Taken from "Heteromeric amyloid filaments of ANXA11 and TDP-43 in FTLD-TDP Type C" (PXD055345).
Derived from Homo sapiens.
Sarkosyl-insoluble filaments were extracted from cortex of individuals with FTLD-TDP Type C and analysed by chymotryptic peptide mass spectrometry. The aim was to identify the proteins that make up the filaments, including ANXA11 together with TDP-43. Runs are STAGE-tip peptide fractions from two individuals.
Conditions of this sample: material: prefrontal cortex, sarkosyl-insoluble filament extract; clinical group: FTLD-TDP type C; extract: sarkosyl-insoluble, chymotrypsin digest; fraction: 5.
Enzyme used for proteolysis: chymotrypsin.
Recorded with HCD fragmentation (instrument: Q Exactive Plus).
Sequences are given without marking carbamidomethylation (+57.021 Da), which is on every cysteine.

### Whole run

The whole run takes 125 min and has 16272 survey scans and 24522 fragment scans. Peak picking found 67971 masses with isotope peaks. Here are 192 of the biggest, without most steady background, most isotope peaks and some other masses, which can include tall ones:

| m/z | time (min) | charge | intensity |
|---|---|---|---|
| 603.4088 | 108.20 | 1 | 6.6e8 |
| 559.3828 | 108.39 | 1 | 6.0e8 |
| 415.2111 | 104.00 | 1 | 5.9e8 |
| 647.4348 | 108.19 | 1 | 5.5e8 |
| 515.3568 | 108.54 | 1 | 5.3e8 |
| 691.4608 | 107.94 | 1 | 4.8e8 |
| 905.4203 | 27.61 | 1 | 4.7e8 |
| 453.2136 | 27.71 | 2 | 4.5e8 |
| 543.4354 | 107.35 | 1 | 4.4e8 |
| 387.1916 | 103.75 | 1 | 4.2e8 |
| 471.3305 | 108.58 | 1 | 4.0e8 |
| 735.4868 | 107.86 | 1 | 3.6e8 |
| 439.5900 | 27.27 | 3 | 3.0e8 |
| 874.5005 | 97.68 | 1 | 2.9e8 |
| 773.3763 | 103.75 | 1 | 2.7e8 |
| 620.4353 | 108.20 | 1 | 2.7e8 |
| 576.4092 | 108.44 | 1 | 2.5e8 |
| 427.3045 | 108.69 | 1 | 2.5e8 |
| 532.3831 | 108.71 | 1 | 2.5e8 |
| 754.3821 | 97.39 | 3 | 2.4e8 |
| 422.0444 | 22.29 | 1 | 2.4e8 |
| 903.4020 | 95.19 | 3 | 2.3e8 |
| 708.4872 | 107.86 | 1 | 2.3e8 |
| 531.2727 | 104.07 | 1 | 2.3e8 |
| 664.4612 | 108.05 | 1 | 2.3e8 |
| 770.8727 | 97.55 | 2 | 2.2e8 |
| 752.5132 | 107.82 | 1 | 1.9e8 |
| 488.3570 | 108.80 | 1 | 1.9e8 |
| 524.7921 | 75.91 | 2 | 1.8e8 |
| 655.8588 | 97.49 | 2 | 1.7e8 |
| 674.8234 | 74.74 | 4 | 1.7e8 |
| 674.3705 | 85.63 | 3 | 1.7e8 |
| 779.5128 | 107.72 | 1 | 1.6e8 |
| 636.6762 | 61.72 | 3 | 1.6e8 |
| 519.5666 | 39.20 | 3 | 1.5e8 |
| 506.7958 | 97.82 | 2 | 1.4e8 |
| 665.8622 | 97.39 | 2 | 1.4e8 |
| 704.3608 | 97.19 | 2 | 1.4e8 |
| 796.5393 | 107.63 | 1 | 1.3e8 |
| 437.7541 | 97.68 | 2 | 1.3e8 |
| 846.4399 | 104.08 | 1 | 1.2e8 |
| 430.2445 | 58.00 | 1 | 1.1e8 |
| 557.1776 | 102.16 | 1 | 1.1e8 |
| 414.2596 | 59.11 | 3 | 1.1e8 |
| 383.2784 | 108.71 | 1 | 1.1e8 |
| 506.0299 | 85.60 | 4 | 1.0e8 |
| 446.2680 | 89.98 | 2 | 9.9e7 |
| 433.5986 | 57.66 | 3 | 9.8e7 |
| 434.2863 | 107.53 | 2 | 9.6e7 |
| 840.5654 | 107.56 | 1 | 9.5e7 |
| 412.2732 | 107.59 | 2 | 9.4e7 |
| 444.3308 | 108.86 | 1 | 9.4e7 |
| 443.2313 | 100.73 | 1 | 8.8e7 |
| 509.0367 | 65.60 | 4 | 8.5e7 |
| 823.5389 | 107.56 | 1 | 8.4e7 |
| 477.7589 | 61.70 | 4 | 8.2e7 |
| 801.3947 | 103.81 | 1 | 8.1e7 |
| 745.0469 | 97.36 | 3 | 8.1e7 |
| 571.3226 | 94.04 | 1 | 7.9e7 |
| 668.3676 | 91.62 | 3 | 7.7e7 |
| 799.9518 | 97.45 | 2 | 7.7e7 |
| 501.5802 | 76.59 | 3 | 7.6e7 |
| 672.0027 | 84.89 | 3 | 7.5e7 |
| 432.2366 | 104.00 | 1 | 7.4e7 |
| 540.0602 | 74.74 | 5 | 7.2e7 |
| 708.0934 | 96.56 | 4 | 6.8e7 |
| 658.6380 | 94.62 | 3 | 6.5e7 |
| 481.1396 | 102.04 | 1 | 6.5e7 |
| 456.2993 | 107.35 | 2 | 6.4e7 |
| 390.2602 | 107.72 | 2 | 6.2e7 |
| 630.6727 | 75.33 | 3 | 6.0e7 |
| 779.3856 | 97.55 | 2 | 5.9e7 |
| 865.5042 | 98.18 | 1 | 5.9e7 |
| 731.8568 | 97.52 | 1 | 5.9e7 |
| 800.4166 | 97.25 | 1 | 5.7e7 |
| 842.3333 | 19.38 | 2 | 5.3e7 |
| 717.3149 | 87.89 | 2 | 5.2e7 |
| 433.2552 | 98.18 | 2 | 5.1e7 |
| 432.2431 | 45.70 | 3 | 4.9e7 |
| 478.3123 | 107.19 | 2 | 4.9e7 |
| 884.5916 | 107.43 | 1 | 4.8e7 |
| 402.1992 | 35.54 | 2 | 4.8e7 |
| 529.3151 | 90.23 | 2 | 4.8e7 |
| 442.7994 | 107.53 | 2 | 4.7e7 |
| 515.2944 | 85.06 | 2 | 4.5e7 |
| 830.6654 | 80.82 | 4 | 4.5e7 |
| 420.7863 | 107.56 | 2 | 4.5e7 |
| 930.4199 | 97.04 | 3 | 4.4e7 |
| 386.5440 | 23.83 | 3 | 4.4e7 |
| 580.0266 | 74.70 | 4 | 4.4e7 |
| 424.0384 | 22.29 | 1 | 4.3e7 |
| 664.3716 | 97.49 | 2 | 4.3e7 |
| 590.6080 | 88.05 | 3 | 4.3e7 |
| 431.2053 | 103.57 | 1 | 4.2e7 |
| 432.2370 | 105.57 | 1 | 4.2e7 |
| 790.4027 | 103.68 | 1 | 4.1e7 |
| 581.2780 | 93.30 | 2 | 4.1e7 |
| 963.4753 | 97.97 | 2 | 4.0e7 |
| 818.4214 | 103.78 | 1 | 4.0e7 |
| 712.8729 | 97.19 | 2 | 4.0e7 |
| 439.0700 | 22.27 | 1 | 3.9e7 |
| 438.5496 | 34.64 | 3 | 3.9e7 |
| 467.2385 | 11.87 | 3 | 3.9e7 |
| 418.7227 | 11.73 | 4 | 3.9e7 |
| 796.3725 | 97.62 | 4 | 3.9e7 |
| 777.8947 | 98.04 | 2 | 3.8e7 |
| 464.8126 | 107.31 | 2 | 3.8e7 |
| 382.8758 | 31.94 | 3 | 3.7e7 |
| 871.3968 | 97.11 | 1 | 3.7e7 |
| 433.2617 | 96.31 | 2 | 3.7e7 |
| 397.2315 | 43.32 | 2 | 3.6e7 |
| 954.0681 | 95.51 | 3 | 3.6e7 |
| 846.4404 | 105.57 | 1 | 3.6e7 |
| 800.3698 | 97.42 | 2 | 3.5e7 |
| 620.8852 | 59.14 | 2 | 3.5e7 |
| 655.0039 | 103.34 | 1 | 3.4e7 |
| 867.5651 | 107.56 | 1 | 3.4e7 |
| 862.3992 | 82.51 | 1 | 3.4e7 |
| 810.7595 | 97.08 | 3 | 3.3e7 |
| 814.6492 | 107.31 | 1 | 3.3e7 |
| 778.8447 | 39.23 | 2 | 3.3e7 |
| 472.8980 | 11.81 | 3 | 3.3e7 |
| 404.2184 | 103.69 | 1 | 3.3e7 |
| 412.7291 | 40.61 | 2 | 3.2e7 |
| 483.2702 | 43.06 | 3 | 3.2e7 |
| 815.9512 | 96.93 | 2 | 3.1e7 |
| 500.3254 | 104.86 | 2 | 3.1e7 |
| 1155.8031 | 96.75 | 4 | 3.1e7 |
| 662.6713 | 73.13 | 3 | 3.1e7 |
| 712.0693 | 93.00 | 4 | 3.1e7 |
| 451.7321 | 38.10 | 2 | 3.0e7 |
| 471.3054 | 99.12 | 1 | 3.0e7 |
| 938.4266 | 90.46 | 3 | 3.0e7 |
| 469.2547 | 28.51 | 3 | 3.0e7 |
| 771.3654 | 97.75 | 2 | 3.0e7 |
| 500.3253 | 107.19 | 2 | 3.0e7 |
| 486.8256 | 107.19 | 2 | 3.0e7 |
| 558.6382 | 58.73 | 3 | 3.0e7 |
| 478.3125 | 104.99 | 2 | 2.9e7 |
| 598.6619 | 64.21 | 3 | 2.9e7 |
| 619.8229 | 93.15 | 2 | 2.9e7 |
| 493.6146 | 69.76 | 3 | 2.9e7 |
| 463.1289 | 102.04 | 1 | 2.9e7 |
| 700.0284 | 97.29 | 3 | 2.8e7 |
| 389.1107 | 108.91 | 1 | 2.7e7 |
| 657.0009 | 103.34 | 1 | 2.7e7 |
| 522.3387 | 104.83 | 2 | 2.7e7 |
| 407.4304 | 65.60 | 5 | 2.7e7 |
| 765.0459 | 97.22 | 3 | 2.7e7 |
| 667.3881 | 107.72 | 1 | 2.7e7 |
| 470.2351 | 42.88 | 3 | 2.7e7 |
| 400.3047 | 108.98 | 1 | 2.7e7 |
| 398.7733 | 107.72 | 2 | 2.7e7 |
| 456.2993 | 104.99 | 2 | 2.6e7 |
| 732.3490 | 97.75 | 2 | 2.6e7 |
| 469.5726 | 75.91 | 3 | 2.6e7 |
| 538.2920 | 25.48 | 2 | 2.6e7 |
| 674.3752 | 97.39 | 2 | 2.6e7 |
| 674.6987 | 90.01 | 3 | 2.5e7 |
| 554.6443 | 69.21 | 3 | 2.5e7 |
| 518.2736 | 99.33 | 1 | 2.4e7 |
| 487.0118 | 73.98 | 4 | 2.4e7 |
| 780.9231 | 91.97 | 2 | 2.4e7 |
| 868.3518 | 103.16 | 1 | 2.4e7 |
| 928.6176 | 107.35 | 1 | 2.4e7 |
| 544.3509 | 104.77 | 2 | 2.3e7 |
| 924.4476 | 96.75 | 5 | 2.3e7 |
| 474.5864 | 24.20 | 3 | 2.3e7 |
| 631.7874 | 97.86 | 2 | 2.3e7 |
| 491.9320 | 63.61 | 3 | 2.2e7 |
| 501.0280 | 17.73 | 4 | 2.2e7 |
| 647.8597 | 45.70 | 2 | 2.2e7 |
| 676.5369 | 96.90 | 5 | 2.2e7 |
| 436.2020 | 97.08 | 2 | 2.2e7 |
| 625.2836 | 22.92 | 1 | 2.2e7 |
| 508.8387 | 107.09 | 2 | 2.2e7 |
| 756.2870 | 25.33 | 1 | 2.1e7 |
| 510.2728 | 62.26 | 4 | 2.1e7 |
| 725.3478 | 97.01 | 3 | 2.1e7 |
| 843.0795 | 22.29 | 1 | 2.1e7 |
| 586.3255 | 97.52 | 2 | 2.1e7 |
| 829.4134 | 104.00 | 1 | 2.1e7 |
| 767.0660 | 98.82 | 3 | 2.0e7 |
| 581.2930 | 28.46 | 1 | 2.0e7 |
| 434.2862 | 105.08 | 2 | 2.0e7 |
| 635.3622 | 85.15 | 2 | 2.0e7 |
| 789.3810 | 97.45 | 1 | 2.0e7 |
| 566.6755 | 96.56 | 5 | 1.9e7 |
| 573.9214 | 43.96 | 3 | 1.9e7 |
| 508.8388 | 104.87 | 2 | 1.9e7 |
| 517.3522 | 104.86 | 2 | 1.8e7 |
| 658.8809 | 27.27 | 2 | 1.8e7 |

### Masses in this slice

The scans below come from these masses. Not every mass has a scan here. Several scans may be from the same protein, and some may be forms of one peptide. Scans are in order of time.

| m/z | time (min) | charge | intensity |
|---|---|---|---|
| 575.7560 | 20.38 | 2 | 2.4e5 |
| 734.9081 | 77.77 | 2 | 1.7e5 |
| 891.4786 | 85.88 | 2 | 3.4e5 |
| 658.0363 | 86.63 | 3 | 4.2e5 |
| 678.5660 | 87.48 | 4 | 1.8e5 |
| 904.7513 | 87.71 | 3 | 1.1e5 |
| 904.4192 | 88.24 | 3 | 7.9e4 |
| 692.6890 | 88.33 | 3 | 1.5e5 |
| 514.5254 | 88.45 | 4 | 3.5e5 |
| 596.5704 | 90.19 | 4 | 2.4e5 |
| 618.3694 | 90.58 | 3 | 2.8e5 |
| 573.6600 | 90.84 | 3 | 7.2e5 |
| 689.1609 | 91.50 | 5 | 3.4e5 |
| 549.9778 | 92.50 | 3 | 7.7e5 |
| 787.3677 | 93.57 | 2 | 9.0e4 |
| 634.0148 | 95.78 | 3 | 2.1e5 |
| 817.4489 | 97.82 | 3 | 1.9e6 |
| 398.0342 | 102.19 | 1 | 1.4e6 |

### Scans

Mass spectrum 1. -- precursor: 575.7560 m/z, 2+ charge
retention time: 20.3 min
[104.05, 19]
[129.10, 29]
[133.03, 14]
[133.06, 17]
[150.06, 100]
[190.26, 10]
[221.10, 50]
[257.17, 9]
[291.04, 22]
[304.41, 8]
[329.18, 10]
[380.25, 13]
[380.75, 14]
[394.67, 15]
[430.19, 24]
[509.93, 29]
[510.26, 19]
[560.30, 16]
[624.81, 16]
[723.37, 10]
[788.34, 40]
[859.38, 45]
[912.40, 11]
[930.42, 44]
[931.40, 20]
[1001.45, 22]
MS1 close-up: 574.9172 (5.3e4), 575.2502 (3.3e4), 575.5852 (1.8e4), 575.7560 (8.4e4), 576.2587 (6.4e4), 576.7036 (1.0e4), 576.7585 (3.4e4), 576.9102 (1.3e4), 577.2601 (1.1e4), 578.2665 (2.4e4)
What each peak is: 150.06 (y1), 221.10 (y2), 329.18 (b3), 788.34 (b8), 394.67 (b8^2), 859.38 (b9), 430.19 (b9^2), 930.42 (b10), 1001.45 (b11), 912.40 (b10-H2O), 104.05 (imm. M)
First choice: KAEDASGEAAAM (90%)
Protein: Solute carrier family 12 member 5 (SLC12A5, Q9H2X9)

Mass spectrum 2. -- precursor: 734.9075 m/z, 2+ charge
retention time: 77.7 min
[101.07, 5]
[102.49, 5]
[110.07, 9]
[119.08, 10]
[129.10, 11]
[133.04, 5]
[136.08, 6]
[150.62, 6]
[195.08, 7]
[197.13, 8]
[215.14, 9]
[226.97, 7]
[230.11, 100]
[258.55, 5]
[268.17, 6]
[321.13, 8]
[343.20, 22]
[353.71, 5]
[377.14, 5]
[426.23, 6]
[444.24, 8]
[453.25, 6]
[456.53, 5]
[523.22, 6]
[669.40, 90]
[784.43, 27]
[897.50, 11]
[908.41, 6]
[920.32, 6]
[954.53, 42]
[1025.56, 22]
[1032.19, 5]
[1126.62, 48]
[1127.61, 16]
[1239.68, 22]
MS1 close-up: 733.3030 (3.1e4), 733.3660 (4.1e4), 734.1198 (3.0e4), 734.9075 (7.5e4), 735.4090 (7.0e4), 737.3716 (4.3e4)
What each peak is: 669.40 (y6), 784.43 (y7), 897.50 (y8), 954.53 (y9), 1025.56 (y10), 1126.62 (y11), 1239.68 (y12), 230.11 (b2), 343.20 (b3), 444.24 (b4), 426.23 (b4-H2O), 197.13 (int(PV)), 215.14 (int(IT)), 101.07 (imm. Q)
First choice: TQITAGLDPVGRIQ (99%)
Protein: Guanine nucleotide-binding protein G(I)/G(S)/G(T) subunit beta-2 (GNB2, P62879)

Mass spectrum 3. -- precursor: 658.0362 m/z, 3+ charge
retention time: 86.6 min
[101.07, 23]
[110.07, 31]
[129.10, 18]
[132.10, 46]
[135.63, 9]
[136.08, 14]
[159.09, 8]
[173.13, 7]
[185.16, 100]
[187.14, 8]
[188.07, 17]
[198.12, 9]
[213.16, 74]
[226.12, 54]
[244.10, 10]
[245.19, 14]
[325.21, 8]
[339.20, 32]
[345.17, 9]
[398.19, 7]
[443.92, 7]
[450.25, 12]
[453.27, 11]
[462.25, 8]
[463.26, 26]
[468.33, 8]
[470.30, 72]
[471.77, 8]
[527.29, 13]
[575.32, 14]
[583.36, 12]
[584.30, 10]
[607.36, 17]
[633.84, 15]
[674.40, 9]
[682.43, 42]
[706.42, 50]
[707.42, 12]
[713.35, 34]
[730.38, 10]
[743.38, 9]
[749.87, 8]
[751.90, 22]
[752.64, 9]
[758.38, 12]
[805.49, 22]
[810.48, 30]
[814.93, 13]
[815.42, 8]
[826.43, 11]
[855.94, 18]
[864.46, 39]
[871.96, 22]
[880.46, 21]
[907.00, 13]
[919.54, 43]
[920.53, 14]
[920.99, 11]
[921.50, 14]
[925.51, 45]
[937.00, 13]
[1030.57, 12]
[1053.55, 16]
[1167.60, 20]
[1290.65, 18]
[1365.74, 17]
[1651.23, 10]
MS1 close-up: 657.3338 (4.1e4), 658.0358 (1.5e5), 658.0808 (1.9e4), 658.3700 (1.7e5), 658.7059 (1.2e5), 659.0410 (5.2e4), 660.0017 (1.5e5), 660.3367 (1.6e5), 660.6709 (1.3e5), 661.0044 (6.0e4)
What each peak is: 132.10 (y1), 245.19 (y2), 470.30 (y4), 607.36 (y5), 706.42 (y6), 805.49 (y7), 919.54 (y8), 880.46 (y15^2), 213.16 (b2), 468.33 (b4), 682.43 (b6), 810.48 (b7), 925.51 (b8), 463.26 (b8^2), 1053.55 (b9), 527.29 (b9^2), 1167.60 (b10), 584.30 (b10^2), 633.84 (b11^2), 1365.74 (b12), 751.90 (b13^2), 864.46 (b15^2), 920.99 (b16^2), 453.27 (y4-NH3), 1030.57 (y9-NH3), 871.96 (y15-NH3^2), 743.38 (b13-NH3^2), 855.94 (b15-NH3^2), 185.16 (a2), 198.12 (int(PQ-CO)), 226.12 (int(PQ)), 339.20 (int(PQL)), 450.25 (int(NVVH)), 462.25 (int(VHPQ)), 101.07 (imm. Q), 110.07 (imm. H), 921.50 (b16^2 M+1)
First choice: VLVRVDQDQNVVHPQLL (99%)
Protein: Solute carrier family 12 member 5 (SLC12A5, Q9H2X9)

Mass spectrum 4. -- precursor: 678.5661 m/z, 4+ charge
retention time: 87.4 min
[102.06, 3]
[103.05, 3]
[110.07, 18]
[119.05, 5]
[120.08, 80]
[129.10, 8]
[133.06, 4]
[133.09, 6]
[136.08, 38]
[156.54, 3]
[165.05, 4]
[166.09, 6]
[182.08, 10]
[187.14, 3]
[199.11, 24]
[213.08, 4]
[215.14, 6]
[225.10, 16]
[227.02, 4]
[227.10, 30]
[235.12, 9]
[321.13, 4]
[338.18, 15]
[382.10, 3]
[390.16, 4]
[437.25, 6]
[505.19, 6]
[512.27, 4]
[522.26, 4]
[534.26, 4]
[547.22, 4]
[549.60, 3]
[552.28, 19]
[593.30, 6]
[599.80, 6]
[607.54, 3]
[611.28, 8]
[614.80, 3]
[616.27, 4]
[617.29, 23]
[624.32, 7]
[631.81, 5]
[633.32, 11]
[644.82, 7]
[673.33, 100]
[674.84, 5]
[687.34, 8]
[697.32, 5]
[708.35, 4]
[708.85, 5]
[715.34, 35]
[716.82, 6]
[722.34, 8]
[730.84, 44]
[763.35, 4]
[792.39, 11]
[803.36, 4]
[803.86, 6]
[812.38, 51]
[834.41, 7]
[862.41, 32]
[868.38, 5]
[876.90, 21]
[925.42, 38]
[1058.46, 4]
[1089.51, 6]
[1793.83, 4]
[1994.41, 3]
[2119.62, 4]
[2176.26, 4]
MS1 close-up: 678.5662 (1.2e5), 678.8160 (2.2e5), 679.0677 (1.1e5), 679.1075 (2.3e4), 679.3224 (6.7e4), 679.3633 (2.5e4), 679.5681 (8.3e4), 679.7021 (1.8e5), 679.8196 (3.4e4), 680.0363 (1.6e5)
What each peak is: 166.09 (y1), 522.26 (y4), 593.30 (y5), 792.39 (y7), 644.82 (y11^2), 673.33 (y12^2), 730.84 (y13^2), 812.38 (y14^2), 876.90 (y15^2), 925.42 (y16^2), 617.29 (y16^3), 225.10 (b2), 338.18 (b3), 437.25 (b4), 552.28 (b5), 715.34 (b6), 862.41 (b7), 722.34 (y13-NH3^2), 803.36 (y14-H2O^2), 803.86 (y14-NH3^2), 868.38 (y15-NH3^2), 534.26 (b5-H2O), 697.32 (b6-H2O), 199.11 (int(PE-CO)), 227.10 (int(PE)), 390.16 (int(PEY)), 505.19 (int(PEYD)), 102.06 (imm. E), 110.07 (imm. H), 120.08 (imm. F), 136.08 (imm. Y)
First choice: SHLVDYFPEYDGPQRDAQAAREF (99%)
Protein: Guanine nucleotide-binding protein G(q) subunit alpha (GNAQ, P50148)

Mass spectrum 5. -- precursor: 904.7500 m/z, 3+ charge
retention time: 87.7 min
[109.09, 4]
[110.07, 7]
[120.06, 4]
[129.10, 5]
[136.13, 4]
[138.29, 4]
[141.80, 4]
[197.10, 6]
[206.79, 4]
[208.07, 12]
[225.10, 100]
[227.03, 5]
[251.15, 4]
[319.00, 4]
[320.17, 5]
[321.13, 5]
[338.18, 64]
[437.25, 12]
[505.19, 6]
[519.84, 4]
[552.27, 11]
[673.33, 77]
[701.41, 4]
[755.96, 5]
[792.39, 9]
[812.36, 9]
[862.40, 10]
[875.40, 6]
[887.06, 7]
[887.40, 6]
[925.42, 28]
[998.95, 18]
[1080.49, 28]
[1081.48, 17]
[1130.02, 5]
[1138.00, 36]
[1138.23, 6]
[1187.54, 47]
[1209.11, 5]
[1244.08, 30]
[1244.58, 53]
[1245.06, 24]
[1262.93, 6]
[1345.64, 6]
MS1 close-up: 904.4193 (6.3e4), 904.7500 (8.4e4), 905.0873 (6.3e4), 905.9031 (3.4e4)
What each peak is: 792.39 (y7), 1345.64 (y12), 673.33 (y12^2), 812.36 (y14^2), 925.42 (y16^2), 998.95 (y17^2), 1080.49 (y18^2), 1138.00 (y19^2), 1187.54 (y20^2), 1244.08 (y21^2), 875.40 (y22^3), 225.10 (b2), 338.18 (b3), 437.25 (b4), 552.27 (b5), 862.40 (b7), 320.17 (b3-H2O), 197.10 (a2), 251.15 (int(HL)), 505.19 (int(PEYD)), 110.07 (imm. H), 1244.58 (y21^2 M+1)
First choice: SHLVDYFPEYDGPQRDAQAAREF at M+1 (90%)
Protein: Guanine nucleotide-binding protein G(q) subunit alpha (GNAQ, P50148)

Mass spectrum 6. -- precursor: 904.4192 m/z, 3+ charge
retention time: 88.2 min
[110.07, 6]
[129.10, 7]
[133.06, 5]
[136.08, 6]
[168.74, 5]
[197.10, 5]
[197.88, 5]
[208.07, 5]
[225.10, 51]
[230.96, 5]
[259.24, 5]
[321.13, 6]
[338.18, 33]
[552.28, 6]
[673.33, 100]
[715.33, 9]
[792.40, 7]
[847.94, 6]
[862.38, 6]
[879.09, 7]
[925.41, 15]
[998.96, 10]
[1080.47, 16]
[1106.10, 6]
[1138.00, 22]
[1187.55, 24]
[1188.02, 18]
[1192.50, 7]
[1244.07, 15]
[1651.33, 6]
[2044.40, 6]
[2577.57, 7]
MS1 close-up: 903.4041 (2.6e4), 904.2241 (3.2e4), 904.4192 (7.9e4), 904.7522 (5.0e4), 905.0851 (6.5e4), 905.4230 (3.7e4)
Same neutral mass as scan 4, in a different charge state. The peaks in common include scan 4's b2, b3, b5, b6, y7, y12^2 and y16^2.
What each peak is: 792.40 (y7), 673.33 (y12^2), 925.41 (y16^2), 998.96 (y17^2), 1138.00 (y19^2), 1187.55 (y20^2), 1244.07 (y21^2), 225.10 (b2), 338.18 (b3), 552.28 (b5), 715.33 (b6), 197.10 (a2), 110.07 (imm. H), 136.08 (imm. Y)
First choice: SHLVDYFPEYDGPQRDAQAAREF (90%)
Protein: Guanine nucleotide-binding protein G(q) subunit alpha (GNAQ, P50148)

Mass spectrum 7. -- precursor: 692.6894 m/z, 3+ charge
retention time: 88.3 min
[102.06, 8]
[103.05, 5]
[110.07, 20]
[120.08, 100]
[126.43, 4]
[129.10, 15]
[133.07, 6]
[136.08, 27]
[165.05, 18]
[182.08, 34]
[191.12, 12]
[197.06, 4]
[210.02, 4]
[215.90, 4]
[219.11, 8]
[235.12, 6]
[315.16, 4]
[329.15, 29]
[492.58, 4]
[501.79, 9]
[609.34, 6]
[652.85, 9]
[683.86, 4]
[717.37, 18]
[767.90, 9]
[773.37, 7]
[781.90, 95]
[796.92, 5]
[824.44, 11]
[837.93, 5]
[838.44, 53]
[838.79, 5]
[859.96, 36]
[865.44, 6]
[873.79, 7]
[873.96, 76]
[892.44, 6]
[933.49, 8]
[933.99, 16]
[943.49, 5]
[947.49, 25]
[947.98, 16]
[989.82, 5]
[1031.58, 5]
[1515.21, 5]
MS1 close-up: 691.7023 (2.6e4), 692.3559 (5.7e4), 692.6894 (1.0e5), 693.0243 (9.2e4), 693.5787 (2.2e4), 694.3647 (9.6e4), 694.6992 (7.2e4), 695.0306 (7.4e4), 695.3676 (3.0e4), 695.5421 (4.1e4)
What each peak is: 182.08 (y1), 329.15 (y2), 501.79 (b8^2), 609.34 (b10^2), 652.85 (b11^2), 717.37 (b12^2), 781.90 (b13^2), 838.44 (b14^2), 873.96 (b15^2), 947.49 (b16^2), 865.44 (b15-NH3^2), 191.12 (int(AF-CO)), 219.11 (int(AF)), 102.06 (imm. E), 120.08 (imm. F), 136.08 (imm. Y)
First choice: RYVNSRLITNSEEIAFY at M+1 (99%)
Protein: ATP-binding cassette sub-family D member 3 (ABCD3, P28288)

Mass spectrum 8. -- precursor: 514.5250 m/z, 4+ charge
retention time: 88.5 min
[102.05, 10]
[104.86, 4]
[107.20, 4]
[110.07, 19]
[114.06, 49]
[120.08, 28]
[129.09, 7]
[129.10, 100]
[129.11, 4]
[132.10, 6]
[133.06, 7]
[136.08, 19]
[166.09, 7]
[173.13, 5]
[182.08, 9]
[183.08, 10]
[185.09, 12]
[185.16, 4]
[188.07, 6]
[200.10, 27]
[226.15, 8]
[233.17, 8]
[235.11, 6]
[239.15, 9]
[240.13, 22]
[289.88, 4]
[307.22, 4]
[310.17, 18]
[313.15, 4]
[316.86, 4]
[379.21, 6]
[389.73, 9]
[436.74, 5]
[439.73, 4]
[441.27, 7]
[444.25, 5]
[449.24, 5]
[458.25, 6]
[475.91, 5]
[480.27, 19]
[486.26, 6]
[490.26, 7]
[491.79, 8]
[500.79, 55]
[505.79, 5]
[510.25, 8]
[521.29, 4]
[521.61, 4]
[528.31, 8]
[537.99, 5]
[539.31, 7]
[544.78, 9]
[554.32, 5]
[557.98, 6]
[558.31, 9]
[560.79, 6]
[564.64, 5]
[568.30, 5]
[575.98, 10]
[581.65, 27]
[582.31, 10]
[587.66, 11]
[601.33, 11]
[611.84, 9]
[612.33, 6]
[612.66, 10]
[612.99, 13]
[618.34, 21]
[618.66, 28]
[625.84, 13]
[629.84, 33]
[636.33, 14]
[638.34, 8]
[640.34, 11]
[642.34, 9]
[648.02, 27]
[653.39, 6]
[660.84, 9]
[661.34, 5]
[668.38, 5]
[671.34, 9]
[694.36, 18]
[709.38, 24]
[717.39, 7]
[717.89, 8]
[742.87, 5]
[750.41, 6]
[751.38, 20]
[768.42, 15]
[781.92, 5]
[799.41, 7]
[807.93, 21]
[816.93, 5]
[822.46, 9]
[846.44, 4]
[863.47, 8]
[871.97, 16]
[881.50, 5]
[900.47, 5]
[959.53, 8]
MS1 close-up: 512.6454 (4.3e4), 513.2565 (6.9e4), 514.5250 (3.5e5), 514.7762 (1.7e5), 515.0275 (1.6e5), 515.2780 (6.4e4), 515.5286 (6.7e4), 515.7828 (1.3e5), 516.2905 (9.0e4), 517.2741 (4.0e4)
What each peak is: 182.08 (y1), 310.17 (y2), 510.25 (y4), 638.34 (y5), 709.38 (y6), 822.46 (y7), 959.53 (y8), 480.27 (y8^2), 544.78 (y9^2), 601.33 (y10^2), 629.84 (y11^2), 694.36 (y12^2), 751.38 (y13^2), 807.93 (y14^2), 871.97 (y15^2), 581.65 (y15^3), 648.02 (y17^3), 486.26 (y17^4), 114.06 (b1), 185.09 (b2), 313.15 (b3), 554.32 (b5), 668.38 (b6), 742.87 (y13-NH3^2), 799.41 (y14-NH3^2), 863.47 (y15-NH3^2), 102.05 (imm. E), 110.07 (imm. H), 136.08 (imm. Y)
First choice: [Acetyl]-AAQKINEGLEHLAKAEKY (99%)
Protein: Gamma-soluble NSF attachment protein (NAPG, Q99747)

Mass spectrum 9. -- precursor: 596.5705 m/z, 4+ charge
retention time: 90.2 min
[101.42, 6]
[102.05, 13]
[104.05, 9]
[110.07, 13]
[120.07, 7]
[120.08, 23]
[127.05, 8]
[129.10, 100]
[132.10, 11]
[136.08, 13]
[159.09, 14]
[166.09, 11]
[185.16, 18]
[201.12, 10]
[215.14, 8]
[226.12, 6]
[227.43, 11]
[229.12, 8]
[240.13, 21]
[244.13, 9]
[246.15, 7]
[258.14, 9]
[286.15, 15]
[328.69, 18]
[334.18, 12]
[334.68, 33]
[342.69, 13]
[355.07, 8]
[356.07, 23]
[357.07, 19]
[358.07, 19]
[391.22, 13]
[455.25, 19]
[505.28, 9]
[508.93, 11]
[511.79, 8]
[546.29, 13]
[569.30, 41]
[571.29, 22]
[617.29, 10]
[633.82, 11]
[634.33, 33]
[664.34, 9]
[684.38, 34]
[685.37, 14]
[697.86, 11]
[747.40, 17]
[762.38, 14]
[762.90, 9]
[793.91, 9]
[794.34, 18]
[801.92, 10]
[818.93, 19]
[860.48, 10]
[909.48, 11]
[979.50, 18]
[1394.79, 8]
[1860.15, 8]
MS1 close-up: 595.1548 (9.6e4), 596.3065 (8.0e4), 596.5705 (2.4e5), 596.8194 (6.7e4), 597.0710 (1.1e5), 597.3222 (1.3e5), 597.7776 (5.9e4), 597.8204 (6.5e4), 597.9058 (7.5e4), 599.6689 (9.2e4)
What each peak is: 132.10 (y1), 246.15 (y2), 505.28 (y4), 634.33 (y5), 747.40 (y6), 860.48 (y7), 801.92 (y14^2), 571.29 (b5), 286.15 (b5^2), 684.38 (b6), 342.69 (b6^2), 391.22 (b7^2), 909.48 (b9), 455.25 (b9^2), 511.79 (b10^2), 569.30 (b11^2), 633.82 (b12^2), 697.86 (b13^2), 762.38 (b14^2), 818.93 (b15^2), 546.29 (b15^3), 229.12 (y2-NH3), 617.29 (y5-NH3), 334.18 (b6-NH3^2), 240.13 (int(EK-H2O)), 258.14 (int(EK)), 102.05 (imm. E), 104.05 (imm. M)
First choice: GNKRDLPGALDEKELIEKMNL (99%)
Protein: ADP-ribosylation factor-like protein 8A (ARL8A, Q96BM9)

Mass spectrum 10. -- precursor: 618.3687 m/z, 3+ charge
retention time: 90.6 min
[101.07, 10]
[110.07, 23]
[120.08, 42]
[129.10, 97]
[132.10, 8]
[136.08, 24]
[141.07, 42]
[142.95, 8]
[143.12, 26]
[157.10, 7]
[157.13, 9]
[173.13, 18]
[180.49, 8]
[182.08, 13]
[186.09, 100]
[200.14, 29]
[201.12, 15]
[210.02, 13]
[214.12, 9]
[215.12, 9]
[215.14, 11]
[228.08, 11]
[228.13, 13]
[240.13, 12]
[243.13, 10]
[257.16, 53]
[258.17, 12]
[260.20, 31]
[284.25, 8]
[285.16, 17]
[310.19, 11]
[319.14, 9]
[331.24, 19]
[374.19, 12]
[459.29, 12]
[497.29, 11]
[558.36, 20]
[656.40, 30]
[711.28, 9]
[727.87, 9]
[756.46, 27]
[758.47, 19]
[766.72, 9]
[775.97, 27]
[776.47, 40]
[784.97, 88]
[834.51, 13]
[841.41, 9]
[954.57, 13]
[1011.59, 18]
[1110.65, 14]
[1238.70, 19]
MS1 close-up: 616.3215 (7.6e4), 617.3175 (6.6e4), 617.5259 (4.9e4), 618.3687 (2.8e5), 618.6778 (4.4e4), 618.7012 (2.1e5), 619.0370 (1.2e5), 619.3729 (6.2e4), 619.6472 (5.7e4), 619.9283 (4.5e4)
What each peak is: 132.10 (y1), 260.20 (y2), 331.24 (y3), 459.29 (y4), 558.36 (y5), 758.47 (y7), 656.40 (y12^2), 756.46 (y14^2), 784.97 (y15^2), 834.51 (y16^2), 186.09 (b3), 285.16 (b4), 775.97 (y15-H2O^2), 776.47 (y15-NH3^2), 257.16 (a4), 129.10 (int(VG-CO)), 157.10 (int(VG)), 173.13 (int(TV-CO)), 200.14 (int(AK)), 201.12 (int(TV)), 215.14 (int(IT)), 228.13 (int(LN)), 101.07 (imm. Q)
First choice: GGAVGTVGRLNITVVQAKL (99%)
Protein: Toll-interacting protein (TOLLIP, Q9H0E2)

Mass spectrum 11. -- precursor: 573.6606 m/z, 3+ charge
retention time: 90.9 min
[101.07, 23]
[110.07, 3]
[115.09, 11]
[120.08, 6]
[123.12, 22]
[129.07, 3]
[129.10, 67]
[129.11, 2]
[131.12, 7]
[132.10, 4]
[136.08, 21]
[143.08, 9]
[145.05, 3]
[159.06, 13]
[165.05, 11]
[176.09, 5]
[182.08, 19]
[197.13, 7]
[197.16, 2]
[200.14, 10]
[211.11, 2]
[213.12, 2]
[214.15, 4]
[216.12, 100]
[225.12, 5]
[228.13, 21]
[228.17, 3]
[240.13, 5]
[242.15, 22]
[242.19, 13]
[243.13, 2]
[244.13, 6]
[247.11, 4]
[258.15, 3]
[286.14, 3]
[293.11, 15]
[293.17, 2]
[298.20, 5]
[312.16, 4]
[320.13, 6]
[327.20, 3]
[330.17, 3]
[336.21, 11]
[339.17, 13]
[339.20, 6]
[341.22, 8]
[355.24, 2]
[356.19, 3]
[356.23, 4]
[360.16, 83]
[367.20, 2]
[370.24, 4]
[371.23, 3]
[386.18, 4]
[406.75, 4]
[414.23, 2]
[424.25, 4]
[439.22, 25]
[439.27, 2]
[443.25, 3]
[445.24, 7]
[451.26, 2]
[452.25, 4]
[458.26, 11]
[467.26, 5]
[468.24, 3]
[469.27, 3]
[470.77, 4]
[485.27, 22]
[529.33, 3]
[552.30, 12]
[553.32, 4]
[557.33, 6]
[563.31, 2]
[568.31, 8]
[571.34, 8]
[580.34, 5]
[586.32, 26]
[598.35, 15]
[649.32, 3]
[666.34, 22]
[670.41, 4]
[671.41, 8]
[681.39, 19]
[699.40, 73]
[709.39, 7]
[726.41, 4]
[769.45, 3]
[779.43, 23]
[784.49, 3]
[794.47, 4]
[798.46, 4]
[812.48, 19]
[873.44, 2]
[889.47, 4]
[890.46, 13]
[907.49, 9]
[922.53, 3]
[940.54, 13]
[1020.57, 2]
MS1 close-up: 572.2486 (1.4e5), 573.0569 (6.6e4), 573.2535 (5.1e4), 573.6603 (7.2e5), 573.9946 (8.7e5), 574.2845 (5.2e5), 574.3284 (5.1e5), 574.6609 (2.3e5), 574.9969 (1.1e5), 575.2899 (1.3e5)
What each peak is: 182.08 (y1), 439.22 (y3), 552.30 (y4), 666.34 (y5), 779.43 (y6), 907.49 (y7), 1020.57 (y8), 143.08 (b2), 242.15 (b3), 370.24 (b4), 485.27 (b5), 586.32 (b6), 699.40 (b7), 812.48 (b8), 406.75 (b8^2), 940.54 (b9), 470.77 (b9^2), 769.45 (b14^2), 293.11 (y2-H2O), 211.11 (y3-H2O^2), 649.32 (y5-NH3), 889.47 (y7-H2O), 890.46 (y7-NH3), 445.24 (y7-H2O^2), 467.26 (b5-H2O), 468.24 (b5-NH3), 568.31 (b6-H2O), 681.39 (b7-H2O), 794.47 (b8-H2O), 922.53 (b9-H2O), 115.09 (a2), 214.15 (a3), 784.49 (a8), 200.14 (int(LN-CO)), 228.13 (int(LN)), 228.17 (int(VK)), 240.13 (int(KE-H2O)), 242.19 (int(LK)), 244.13 (int(KD)), 258.15 (int(KE)), 312.16 (int(DTI-H2O)), 330.17 (int(DTI)), 341.22 (int(LNL)), 355.24 (int(ILQ)), 356.19 (int(QLN)), 356.23 (int(NLK)), 371.23 (int(LKE)), 414.23 (int(AVKD)), 443.25 (int(DTIL)), 458.26 (int(KDTI)), 101.07 (imm. Q), 136.08 (imm. Y)
First choice: AAVKDTILQLNLKEY (99%)
Protein: Guanine nucleotide-binding protein G(q) subunit alpha (GNAQ, P50148) (or a close relative)

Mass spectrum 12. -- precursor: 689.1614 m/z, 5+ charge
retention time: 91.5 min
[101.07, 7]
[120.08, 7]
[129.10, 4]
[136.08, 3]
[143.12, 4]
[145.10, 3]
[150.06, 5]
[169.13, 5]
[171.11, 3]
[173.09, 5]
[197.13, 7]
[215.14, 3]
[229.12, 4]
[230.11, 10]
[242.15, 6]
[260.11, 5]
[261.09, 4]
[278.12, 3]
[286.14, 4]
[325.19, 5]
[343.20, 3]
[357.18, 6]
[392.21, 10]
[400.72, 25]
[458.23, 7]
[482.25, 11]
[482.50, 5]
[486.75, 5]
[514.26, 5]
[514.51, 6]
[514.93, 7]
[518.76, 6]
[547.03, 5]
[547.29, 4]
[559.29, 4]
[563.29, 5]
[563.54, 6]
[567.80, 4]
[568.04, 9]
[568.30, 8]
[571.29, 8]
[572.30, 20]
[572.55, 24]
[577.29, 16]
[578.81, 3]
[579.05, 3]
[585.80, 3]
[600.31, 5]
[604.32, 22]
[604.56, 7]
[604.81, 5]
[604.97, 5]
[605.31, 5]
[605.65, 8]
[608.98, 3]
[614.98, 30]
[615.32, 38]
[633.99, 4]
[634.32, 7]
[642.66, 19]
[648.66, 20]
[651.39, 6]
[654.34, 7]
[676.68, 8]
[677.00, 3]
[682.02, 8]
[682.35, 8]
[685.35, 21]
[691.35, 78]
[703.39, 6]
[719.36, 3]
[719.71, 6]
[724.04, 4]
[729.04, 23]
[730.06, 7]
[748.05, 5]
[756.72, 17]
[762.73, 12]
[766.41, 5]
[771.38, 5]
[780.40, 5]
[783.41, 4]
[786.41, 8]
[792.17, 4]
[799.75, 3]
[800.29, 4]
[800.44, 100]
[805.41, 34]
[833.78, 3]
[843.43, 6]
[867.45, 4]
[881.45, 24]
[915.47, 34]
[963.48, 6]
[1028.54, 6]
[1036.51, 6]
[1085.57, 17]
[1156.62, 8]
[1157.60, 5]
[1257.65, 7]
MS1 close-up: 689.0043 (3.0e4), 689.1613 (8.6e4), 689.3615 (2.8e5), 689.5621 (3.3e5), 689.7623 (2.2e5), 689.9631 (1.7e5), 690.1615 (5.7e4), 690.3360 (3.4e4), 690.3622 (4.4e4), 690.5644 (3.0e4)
What each peak is: 150.06 (y1), 278.12 (y2), 604.32 (y5), 703.39 (y6), 800.44 (y7), 400.72 (y7^2), 915.47 (y8), 1085.57 (y10), 1156.62 (y11), 578.81 (y11^2), 1257.65 (y12), 783.41 (b6), 392.21 (b6^2), 577.29 (b15^3), 614.98 (b16^3), 648.66 (b17^3), 691.35 (b18^3), 729.04 (b19^3), 762.73 (b20^3), 786.41 (b21^3), 805.41 (b22^3), 881.45 (b24^3), 260.11 (y2-H2O), 261.09 (y2-NH3), 143.12 (int(GL-CO)), 145.10 (int(TA-CO)), 169.13 (int(PV-CO)), 171.11 (int(GL)), 173.09 (int(TA)), 197.13 (int(PV)), 215.14 (int(TL)), 229.12 (int(LD)), 230.11 (int(TQ)), 242.15 (int(QI)), 286.14 (int(GLD)), 325.19 (int(LTQ-H2O)), 343.20 (int(LTQ)), 357.18 (int(AGLD)), 651.39 (int(PVGRIQ)), 101.07 (imm. Q), 615.32 (b16^3 M+1)
First choice: RNQIRDARKACGDSTLTQITAGLDPVGRIQM (99%)
Protein: Guanine nucleotide-binding protein G(I)/G(S)/G(T) subunit beta-2 (GNB2, P62879)

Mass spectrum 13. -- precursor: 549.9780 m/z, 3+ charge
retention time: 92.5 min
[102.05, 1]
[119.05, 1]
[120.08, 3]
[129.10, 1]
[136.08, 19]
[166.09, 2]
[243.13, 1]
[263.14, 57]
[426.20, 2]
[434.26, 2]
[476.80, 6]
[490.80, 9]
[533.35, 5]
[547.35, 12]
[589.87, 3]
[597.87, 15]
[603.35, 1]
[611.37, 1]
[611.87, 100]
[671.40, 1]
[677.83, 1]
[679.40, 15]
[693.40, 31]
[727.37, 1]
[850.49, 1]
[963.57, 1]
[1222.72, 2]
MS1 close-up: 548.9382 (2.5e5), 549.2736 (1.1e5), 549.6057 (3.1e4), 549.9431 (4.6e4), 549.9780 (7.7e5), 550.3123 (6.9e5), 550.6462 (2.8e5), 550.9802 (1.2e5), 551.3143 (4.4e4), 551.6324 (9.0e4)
What each peak is: 166.09 (y1), 263.14 (y2), 426.20 (y3), 434.26 (b8^2), 490.80 (b9^2), 547.35 (b10^2), 1222.72 (b11), 611.87 (b11^2), 693.40 (b12^2), 120.08 (b2-NH3^2), 850.49 (b8-NH3), 963.57 (b9-NH3), 603.35 (b11-NH3^2), 243.13 (int(IE)), 102.05 (imm. E), 136.08 (imm. Y)
First choice: RVRVPTTGIIEYPF (90%)
Protein: Guanine nucleotide-binding protein G(q) subunit alpha (GNAQ, P50148) (or a close relative)

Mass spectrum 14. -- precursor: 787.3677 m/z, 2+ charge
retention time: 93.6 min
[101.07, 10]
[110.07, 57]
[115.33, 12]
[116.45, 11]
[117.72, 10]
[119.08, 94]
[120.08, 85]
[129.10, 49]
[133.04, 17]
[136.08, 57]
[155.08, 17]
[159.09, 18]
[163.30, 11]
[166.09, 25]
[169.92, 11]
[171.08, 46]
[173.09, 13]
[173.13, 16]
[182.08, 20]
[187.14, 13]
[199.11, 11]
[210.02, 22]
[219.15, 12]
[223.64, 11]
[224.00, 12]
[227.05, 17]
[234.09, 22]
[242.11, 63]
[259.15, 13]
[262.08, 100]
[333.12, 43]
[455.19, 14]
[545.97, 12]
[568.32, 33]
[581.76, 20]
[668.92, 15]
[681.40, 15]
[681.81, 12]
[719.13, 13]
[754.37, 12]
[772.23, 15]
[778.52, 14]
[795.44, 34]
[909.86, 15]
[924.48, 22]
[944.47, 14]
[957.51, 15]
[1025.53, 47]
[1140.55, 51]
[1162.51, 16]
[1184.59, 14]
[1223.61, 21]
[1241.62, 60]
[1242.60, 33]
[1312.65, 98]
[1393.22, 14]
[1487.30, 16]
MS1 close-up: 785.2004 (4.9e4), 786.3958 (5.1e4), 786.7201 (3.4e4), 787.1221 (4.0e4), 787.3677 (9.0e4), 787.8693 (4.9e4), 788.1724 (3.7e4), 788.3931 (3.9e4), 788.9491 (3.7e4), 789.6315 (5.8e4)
What each peak is: 166.09 (y1), 568.32 (y4), 681.40 (y5), 795.44 (y6), 924.48 (y7), 1025.53 (y8), 1140.55 (y9), 1241.62 (y10), 1312.65 (y11), 262.08 (b2), 333.12 (b3), 1162.51 (b10), 581.76 (b10^2), 1223.61 (y10-H2O), 234.09 (a2), 155.08 (int(AT-H2O)), 173.09 (int(AT)), 120.08 (imm. F), 133.04 (imm. C(cam))
First choice: TCATDTENIRFVF (99%)
Protein: Guanine nucleotide-binding protein G(q) subunit alpha (GNAQ, P50148) (or a close relative)

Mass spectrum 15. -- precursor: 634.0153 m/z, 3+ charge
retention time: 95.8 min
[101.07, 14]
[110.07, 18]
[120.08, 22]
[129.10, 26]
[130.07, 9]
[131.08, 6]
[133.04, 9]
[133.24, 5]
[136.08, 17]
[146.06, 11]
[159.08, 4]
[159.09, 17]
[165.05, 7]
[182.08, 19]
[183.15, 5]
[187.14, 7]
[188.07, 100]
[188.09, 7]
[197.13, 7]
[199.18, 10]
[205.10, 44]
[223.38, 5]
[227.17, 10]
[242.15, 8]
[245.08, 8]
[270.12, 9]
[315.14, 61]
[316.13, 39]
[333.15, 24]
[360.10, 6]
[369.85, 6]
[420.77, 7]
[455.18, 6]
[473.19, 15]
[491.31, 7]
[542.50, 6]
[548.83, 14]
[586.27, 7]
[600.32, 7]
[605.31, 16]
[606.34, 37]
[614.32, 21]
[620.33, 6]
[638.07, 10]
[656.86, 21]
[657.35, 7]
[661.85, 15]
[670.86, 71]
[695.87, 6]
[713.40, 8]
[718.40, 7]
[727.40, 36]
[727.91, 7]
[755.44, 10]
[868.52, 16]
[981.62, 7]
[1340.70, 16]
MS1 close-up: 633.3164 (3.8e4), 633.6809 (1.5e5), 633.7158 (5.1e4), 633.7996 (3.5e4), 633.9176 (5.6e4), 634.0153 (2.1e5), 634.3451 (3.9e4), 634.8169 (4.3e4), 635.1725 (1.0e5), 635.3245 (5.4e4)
What each peak is: 205.10 (y1), 333.15 (y2), 755.44 (b6), 868.52 (b7), 981.62 (b8), 491.31 (b8^2), 548.83 (b9^2), 606.34 (b10^2), 1340.70 (b11), 670.86 (b11^2), 727.40 (b12^2), 315.14 (y2-H2O), 316.13 (y2-NH3), 661.85 (b11-H2O^2), 718.40 (b12-H2O^2), 360.10 (int(DDE)), 473.19 (int(LDDE)), 101.07 (imm. Q), 159.09 (imm. W)
First choice: RKQQTIILDDELIQW at M+1 (99%)
Protein: Signal transducer and activator of transcription 5B (STAT5B, P51692) (or a close relative)

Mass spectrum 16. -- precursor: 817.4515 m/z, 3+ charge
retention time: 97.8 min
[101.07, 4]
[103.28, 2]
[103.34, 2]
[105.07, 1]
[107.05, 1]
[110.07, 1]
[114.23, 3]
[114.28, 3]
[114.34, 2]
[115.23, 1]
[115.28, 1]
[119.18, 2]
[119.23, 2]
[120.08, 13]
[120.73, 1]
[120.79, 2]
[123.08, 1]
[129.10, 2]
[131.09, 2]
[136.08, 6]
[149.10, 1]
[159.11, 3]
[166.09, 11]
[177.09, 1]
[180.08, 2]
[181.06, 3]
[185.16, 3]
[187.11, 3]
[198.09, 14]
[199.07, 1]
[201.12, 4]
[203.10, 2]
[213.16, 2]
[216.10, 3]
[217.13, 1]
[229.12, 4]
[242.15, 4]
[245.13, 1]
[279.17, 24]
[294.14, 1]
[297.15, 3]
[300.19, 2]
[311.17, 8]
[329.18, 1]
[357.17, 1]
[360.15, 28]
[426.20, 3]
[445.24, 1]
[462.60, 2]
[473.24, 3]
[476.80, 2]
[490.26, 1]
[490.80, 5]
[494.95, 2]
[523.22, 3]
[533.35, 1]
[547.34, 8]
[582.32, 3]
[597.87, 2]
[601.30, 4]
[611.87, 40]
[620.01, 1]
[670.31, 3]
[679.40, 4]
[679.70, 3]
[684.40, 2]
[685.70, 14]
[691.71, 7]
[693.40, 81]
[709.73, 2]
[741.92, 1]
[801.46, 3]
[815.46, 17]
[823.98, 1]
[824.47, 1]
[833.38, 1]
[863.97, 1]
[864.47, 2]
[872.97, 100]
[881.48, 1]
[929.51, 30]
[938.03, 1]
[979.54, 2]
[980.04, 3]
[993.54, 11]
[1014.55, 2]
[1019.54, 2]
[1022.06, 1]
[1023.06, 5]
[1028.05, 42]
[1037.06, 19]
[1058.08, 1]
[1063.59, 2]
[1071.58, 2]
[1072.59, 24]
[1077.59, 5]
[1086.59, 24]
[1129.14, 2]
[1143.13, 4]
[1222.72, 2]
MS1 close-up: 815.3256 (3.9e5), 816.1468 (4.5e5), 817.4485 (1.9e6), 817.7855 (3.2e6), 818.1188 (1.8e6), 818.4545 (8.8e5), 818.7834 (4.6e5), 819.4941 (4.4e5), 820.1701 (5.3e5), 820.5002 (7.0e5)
Compared with scan 13, this peptide measures about 802.42 Da heavier. Shared peaks include scan 13's b9^2, b10^2, b11, b11^2, b12^2 and y1.
What each peak is: 166.09 (y1), 279.17 (y2), 490.80 (b9^2), 547.34 (b10^2), 1222.72 (b11), 611.87 (b11^2), 693.40 (b12^2), 741.92 (b13^2), 815.46 (b14^2), 872.97 (b15^2), 929.51 (b16^2), 993.54 (b17^2), 1037.06 (b18^2), 1086.59 (b19^2), 1143.13 (b20^2), 120.08 (b2-NH3^2), 684.40 (b12-H2O^2), 863.97 (b15-H2O^2), 1028.05 (b18-H2O^2), 1077.59 (b19-H2O^2), 159.11 (int(SV-CO)), 185.16 (int(VI-CO)), 187.11 (int(SV)), 198.09 (int(QS-H2O)), 201.12 (int(DL-CO)), 203.10 (int(TT)), 213.16 (int(VI)), 216.10 (int(QS)), 217.13 (int(PF-CO)), 229.12 (int(DL)), 242.15 (int(LQ)), 245.13 (int(PF)), 300.19 (int(SVI)), 311.17 (int(LQS-H2O)), 329.18 (int(LQS)), 357.17 (int(DLQ)), 360.15 (int(PFD)), 473.24 (int(PFDL)), 523.22 (int(YPFD)), 601.30 (int(PFDLQ)), 101.07 (imm. Q), 136.08 (imm. Y), 864.47 (b15-H2O^2 M+1)
First choice: RVRVPTTGIIEYPFDLQSVIF (99%)
Protein: Guanine nucleotide-binding protein G(q) subunit alpha (GNAQ, P50148)

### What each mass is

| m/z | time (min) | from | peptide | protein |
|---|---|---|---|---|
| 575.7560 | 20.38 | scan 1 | KAEDASGEAAAM | SLC12A5 |
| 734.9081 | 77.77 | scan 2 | TQITAGLDPVGRIQ | GNB2 |
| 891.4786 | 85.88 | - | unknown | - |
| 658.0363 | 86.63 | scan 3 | VLVRVDQDQNVVHPQLL | SLC12A5 |
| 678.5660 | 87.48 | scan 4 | SHLVDYFPEYDGPQRDAQAAREF | GNAQ |
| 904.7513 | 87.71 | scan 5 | SHLVDYFPEYDGPQRDAQAAREF at M+1 | GNAQ |
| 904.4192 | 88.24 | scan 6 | SHLVDYFPEYDGPQRDAQAAREF | GNAQ |
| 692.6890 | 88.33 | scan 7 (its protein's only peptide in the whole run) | RYVNSRLITNSEEIAFY at M+1 | ABCD3 (rests on one peptide) |
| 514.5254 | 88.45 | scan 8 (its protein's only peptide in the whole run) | [Acetyl]-AAQKINEGLEHLAKAEKY | NAPG (rests on one peptide) |
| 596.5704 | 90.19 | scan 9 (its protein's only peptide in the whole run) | GNKRDLPGALDEKELIEKMNL | ARL8A (rests on one peptide) |
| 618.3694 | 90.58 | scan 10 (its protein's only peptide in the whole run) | GGAVGTVGRLNITVVQAKL | TOLLIP (rests on one peptide) |
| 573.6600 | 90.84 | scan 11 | AAVKDTILQLNLKEY | GNAQ (or a close relative) |
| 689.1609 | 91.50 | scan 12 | RNQIRDARKACGDSTLTQITAGLDPVGRIQM | GNB2 |
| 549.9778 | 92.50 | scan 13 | RVRVPTTGIIEYPF | GNAQ (or a close relative) |
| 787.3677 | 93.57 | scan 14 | TCATDTENIRFVF | GNAQ (or a close relative) |
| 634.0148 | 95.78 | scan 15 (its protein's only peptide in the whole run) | RKQQTIILDDELIQW at M+1 | STAT5B (or a close relative) (rests on one peptide) |
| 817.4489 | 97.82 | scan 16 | RVRVPTTGIIEYPFDLQSVIF | GNAQ |
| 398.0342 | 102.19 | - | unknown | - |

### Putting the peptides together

- Scans 1 and 3: 2 peptides of Solute carrier family 12 member 5 (SLC12A5, Q9H2X9). These scans cover residues 238-249 and 699-715 of its 1139 residues.
- Scans 2 and 12: 2 peptides of Guanine nucleotide-binding protein G(I)/G(S)/G(T) subunit beta-2 (GNB2, P62879). These scans cover residues 15-45 of its 340 residues.
- Scans 4, 5, 6, 11, 13, 14 and 16: 5 peptides of Guanine nucleotide-binding protein G(q) subunit alpha (GNAQ, P50148). These scans cover residues 181-201, 286-308 and 329-356 of its 359 residues. 3 of the peptides could also come from a close relative.